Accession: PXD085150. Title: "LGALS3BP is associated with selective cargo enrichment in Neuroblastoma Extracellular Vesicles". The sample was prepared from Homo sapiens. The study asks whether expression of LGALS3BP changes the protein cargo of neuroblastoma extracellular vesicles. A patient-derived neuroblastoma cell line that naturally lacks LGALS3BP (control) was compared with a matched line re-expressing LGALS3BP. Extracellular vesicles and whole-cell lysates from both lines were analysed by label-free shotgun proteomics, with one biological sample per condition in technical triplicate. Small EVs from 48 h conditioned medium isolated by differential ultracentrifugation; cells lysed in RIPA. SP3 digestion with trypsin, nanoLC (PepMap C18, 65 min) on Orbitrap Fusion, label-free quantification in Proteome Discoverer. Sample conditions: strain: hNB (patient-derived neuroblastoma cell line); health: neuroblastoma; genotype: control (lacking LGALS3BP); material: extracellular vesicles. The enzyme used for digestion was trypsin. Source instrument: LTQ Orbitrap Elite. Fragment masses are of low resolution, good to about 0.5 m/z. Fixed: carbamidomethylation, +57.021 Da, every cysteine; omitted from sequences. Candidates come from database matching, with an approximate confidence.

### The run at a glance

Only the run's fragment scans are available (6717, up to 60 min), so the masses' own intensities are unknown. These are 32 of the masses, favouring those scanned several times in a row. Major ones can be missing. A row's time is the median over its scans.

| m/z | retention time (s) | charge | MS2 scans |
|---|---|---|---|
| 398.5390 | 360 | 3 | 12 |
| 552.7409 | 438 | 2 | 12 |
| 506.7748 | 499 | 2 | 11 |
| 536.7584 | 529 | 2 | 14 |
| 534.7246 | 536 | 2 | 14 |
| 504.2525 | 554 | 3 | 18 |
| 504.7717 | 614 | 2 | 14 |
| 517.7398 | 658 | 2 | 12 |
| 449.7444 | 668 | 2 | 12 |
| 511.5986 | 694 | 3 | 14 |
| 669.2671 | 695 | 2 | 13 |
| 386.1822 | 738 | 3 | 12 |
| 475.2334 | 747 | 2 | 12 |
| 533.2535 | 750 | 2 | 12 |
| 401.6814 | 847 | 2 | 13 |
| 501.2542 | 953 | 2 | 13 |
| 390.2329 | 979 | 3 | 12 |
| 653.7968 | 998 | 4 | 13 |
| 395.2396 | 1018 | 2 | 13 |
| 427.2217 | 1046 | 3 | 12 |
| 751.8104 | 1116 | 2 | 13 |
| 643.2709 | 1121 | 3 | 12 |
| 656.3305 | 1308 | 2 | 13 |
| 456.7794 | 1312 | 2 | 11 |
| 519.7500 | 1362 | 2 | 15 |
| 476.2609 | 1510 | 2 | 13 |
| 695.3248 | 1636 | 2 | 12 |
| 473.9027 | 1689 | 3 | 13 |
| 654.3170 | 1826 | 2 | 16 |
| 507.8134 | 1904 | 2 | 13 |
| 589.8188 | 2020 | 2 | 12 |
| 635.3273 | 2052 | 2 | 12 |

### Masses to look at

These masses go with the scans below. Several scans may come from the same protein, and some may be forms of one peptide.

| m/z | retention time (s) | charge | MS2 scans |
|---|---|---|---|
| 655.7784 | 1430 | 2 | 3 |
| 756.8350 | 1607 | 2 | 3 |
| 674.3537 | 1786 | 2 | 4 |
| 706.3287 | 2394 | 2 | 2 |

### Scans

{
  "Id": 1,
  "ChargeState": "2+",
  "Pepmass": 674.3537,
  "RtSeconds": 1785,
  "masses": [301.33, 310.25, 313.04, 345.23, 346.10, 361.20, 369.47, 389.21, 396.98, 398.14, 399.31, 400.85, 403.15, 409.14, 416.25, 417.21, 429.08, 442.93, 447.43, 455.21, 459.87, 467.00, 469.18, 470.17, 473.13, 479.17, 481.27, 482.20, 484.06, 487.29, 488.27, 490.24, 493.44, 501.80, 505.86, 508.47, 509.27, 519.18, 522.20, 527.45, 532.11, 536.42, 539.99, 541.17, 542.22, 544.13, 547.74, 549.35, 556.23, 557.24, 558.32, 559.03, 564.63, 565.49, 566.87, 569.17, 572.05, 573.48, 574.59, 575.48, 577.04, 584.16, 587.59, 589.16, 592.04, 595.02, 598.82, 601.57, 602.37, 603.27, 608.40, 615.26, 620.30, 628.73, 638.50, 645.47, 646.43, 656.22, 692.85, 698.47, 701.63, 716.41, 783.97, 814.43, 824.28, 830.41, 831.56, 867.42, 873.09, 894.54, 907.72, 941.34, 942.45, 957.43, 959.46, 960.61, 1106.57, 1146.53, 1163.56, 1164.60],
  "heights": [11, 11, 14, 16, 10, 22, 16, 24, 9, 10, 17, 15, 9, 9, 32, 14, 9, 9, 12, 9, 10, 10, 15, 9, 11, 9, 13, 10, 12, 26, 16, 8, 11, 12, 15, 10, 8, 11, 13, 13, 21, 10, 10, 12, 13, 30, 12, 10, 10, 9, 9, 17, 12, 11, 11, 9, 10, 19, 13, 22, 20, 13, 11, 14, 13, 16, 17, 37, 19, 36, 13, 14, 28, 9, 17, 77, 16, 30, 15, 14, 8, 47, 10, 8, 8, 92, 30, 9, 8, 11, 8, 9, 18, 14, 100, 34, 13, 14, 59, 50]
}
Marked peaks: {"345.23": "y3+", "416.25": "y4+", "645.47": "y6+", "716.41": "y7+", "830.41": "y8+", "959.46": "y9+", "1106.57": "y10+", "1163.56": "y11+", "389.21": "b4+", "942.45": "y9-NH3+", "1146.53": "y11-NH3+", "615.26": "b6-NH3+", "361.20": "a4+", "490.24": "a5+", "646.43": "y6+ isotope", "831.56": "y8+ isotope", "960.61": "y9+ isotope", "1164.60": "y11+ isotope"}
Peptide candidates:
- ALGFENATQALGR - 0.99

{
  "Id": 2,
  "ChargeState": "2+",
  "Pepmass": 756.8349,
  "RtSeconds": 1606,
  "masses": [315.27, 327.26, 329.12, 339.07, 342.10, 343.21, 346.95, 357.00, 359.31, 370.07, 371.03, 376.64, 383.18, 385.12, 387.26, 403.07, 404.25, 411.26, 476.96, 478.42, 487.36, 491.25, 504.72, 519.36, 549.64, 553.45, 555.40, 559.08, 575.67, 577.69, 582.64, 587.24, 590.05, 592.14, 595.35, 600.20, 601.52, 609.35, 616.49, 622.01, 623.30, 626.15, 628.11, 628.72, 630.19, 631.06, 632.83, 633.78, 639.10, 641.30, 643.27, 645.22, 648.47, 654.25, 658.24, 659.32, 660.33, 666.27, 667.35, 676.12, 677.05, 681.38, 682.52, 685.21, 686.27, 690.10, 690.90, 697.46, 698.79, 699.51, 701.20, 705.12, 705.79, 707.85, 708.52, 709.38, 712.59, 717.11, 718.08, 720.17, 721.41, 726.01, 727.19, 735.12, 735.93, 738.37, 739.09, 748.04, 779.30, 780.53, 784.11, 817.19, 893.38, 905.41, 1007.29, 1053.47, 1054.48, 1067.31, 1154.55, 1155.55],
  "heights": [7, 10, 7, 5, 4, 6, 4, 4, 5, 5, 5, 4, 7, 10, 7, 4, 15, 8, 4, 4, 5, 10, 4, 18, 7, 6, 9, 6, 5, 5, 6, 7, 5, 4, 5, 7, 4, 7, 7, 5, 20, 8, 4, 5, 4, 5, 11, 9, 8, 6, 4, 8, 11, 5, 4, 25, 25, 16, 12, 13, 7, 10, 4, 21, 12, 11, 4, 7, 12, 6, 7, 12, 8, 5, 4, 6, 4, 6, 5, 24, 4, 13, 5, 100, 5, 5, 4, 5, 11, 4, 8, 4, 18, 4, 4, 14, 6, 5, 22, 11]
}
Marked peaks: {"404.25": "y3+", "519.36": "y4+", "666.27": "y5+", "779.30": "y6+", "893.38": "y7+", "1053.47": "y8+", "1154.55": "y9+", "342.10": "b3-NH3+", "1054.48": "y8+ isotope", "1155.55": "y9+ isotope"}
Peptide candidates:
- VMQTCNLFDCPK - 0.99

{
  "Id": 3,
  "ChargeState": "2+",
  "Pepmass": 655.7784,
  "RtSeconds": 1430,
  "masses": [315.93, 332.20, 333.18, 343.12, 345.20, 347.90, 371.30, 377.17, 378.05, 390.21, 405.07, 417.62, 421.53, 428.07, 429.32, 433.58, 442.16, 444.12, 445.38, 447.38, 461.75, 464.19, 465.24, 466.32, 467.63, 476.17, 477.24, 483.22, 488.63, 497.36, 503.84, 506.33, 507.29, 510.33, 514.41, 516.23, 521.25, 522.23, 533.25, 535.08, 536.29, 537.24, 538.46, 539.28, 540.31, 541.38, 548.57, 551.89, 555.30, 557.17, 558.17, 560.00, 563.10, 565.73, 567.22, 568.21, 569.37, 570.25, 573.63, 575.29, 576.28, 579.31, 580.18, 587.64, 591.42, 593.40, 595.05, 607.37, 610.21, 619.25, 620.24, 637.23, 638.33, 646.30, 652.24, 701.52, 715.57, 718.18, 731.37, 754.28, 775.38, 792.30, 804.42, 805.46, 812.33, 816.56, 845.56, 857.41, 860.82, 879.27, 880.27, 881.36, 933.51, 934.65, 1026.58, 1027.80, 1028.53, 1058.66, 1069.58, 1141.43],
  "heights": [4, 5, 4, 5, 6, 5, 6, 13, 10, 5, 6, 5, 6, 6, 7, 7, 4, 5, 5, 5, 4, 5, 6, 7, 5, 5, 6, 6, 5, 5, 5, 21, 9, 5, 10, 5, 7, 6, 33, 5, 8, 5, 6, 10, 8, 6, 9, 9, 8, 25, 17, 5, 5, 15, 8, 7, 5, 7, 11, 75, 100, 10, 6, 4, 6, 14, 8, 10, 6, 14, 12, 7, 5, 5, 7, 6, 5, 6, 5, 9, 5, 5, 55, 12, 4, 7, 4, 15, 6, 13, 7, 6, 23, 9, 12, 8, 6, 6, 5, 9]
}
Marked peaks: {"377.17": "y3+", "506.33": "y4+", "619.25": "y5+", "804.42": "y7+", "933.51": "y8+", "934.65": "y8+ isotope"}
Peptide candidates:
- DDFEGQLESDR - 0.90

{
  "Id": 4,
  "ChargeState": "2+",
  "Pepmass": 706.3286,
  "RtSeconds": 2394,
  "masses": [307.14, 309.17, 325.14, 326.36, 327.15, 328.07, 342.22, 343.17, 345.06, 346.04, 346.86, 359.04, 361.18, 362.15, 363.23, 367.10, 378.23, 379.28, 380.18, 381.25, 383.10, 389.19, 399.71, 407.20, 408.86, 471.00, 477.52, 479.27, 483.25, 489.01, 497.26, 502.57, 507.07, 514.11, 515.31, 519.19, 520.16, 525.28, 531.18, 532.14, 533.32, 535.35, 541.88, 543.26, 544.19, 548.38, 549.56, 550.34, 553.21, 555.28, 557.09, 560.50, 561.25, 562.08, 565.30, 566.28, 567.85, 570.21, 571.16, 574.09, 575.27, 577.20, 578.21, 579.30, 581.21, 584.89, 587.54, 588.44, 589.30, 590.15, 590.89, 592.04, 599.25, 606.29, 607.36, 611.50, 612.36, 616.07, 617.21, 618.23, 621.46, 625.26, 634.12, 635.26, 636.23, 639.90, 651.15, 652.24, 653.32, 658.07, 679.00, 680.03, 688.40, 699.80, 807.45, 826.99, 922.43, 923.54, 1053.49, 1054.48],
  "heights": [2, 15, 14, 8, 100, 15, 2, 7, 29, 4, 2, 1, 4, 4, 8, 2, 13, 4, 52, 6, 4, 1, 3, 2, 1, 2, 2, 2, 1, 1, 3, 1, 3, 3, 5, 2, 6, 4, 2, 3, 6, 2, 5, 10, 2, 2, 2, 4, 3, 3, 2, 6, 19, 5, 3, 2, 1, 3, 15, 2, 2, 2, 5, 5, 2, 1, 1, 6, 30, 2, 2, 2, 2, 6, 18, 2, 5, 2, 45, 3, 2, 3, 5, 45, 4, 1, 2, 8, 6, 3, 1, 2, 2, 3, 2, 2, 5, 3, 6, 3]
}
Marked peaks: -
Peptide candidates: unknown

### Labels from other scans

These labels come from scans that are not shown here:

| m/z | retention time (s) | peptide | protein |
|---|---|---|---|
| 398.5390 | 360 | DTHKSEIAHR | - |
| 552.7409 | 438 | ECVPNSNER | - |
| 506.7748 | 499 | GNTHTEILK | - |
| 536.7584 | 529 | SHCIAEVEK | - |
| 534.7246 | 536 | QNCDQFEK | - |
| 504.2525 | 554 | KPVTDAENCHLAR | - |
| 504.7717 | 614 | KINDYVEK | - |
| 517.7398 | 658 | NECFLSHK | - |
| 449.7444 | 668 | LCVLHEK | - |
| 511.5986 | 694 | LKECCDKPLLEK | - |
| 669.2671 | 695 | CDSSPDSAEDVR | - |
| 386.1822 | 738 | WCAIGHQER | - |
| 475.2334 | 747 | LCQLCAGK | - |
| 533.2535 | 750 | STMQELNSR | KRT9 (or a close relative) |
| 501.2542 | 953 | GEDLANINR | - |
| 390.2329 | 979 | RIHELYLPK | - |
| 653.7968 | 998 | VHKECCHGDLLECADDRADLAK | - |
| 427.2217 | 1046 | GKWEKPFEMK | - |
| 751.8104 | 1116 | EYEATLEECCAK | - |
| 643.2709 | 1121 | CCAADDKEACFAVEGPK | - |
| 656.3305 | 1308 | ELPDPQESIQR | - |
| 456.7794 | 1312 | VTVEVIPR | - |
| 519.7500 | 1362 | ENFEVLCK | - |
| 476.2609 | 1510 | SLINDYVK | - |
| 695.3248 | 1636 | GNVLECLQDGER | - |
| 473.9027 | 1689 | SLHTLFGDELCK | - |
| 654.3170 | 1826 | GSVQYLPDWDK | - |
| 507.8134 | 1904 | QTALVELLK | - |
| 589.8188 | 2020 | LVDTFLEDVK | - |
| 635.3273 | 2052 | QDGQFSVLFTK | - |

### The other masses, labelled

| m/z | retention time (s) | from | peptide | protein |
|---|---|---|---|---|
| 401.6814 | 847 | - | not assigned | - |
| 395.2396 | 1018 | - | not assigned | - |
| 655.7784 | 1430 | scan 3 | DDFEGQLESDR | RELN |
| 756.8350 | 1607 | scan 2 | VMQTCNLFDCPK | ADAMTSL3 |
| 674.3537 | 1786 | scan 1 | ALGFENATQALGR | LGALS3BP |
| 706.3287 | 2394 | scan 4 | not assigned | - |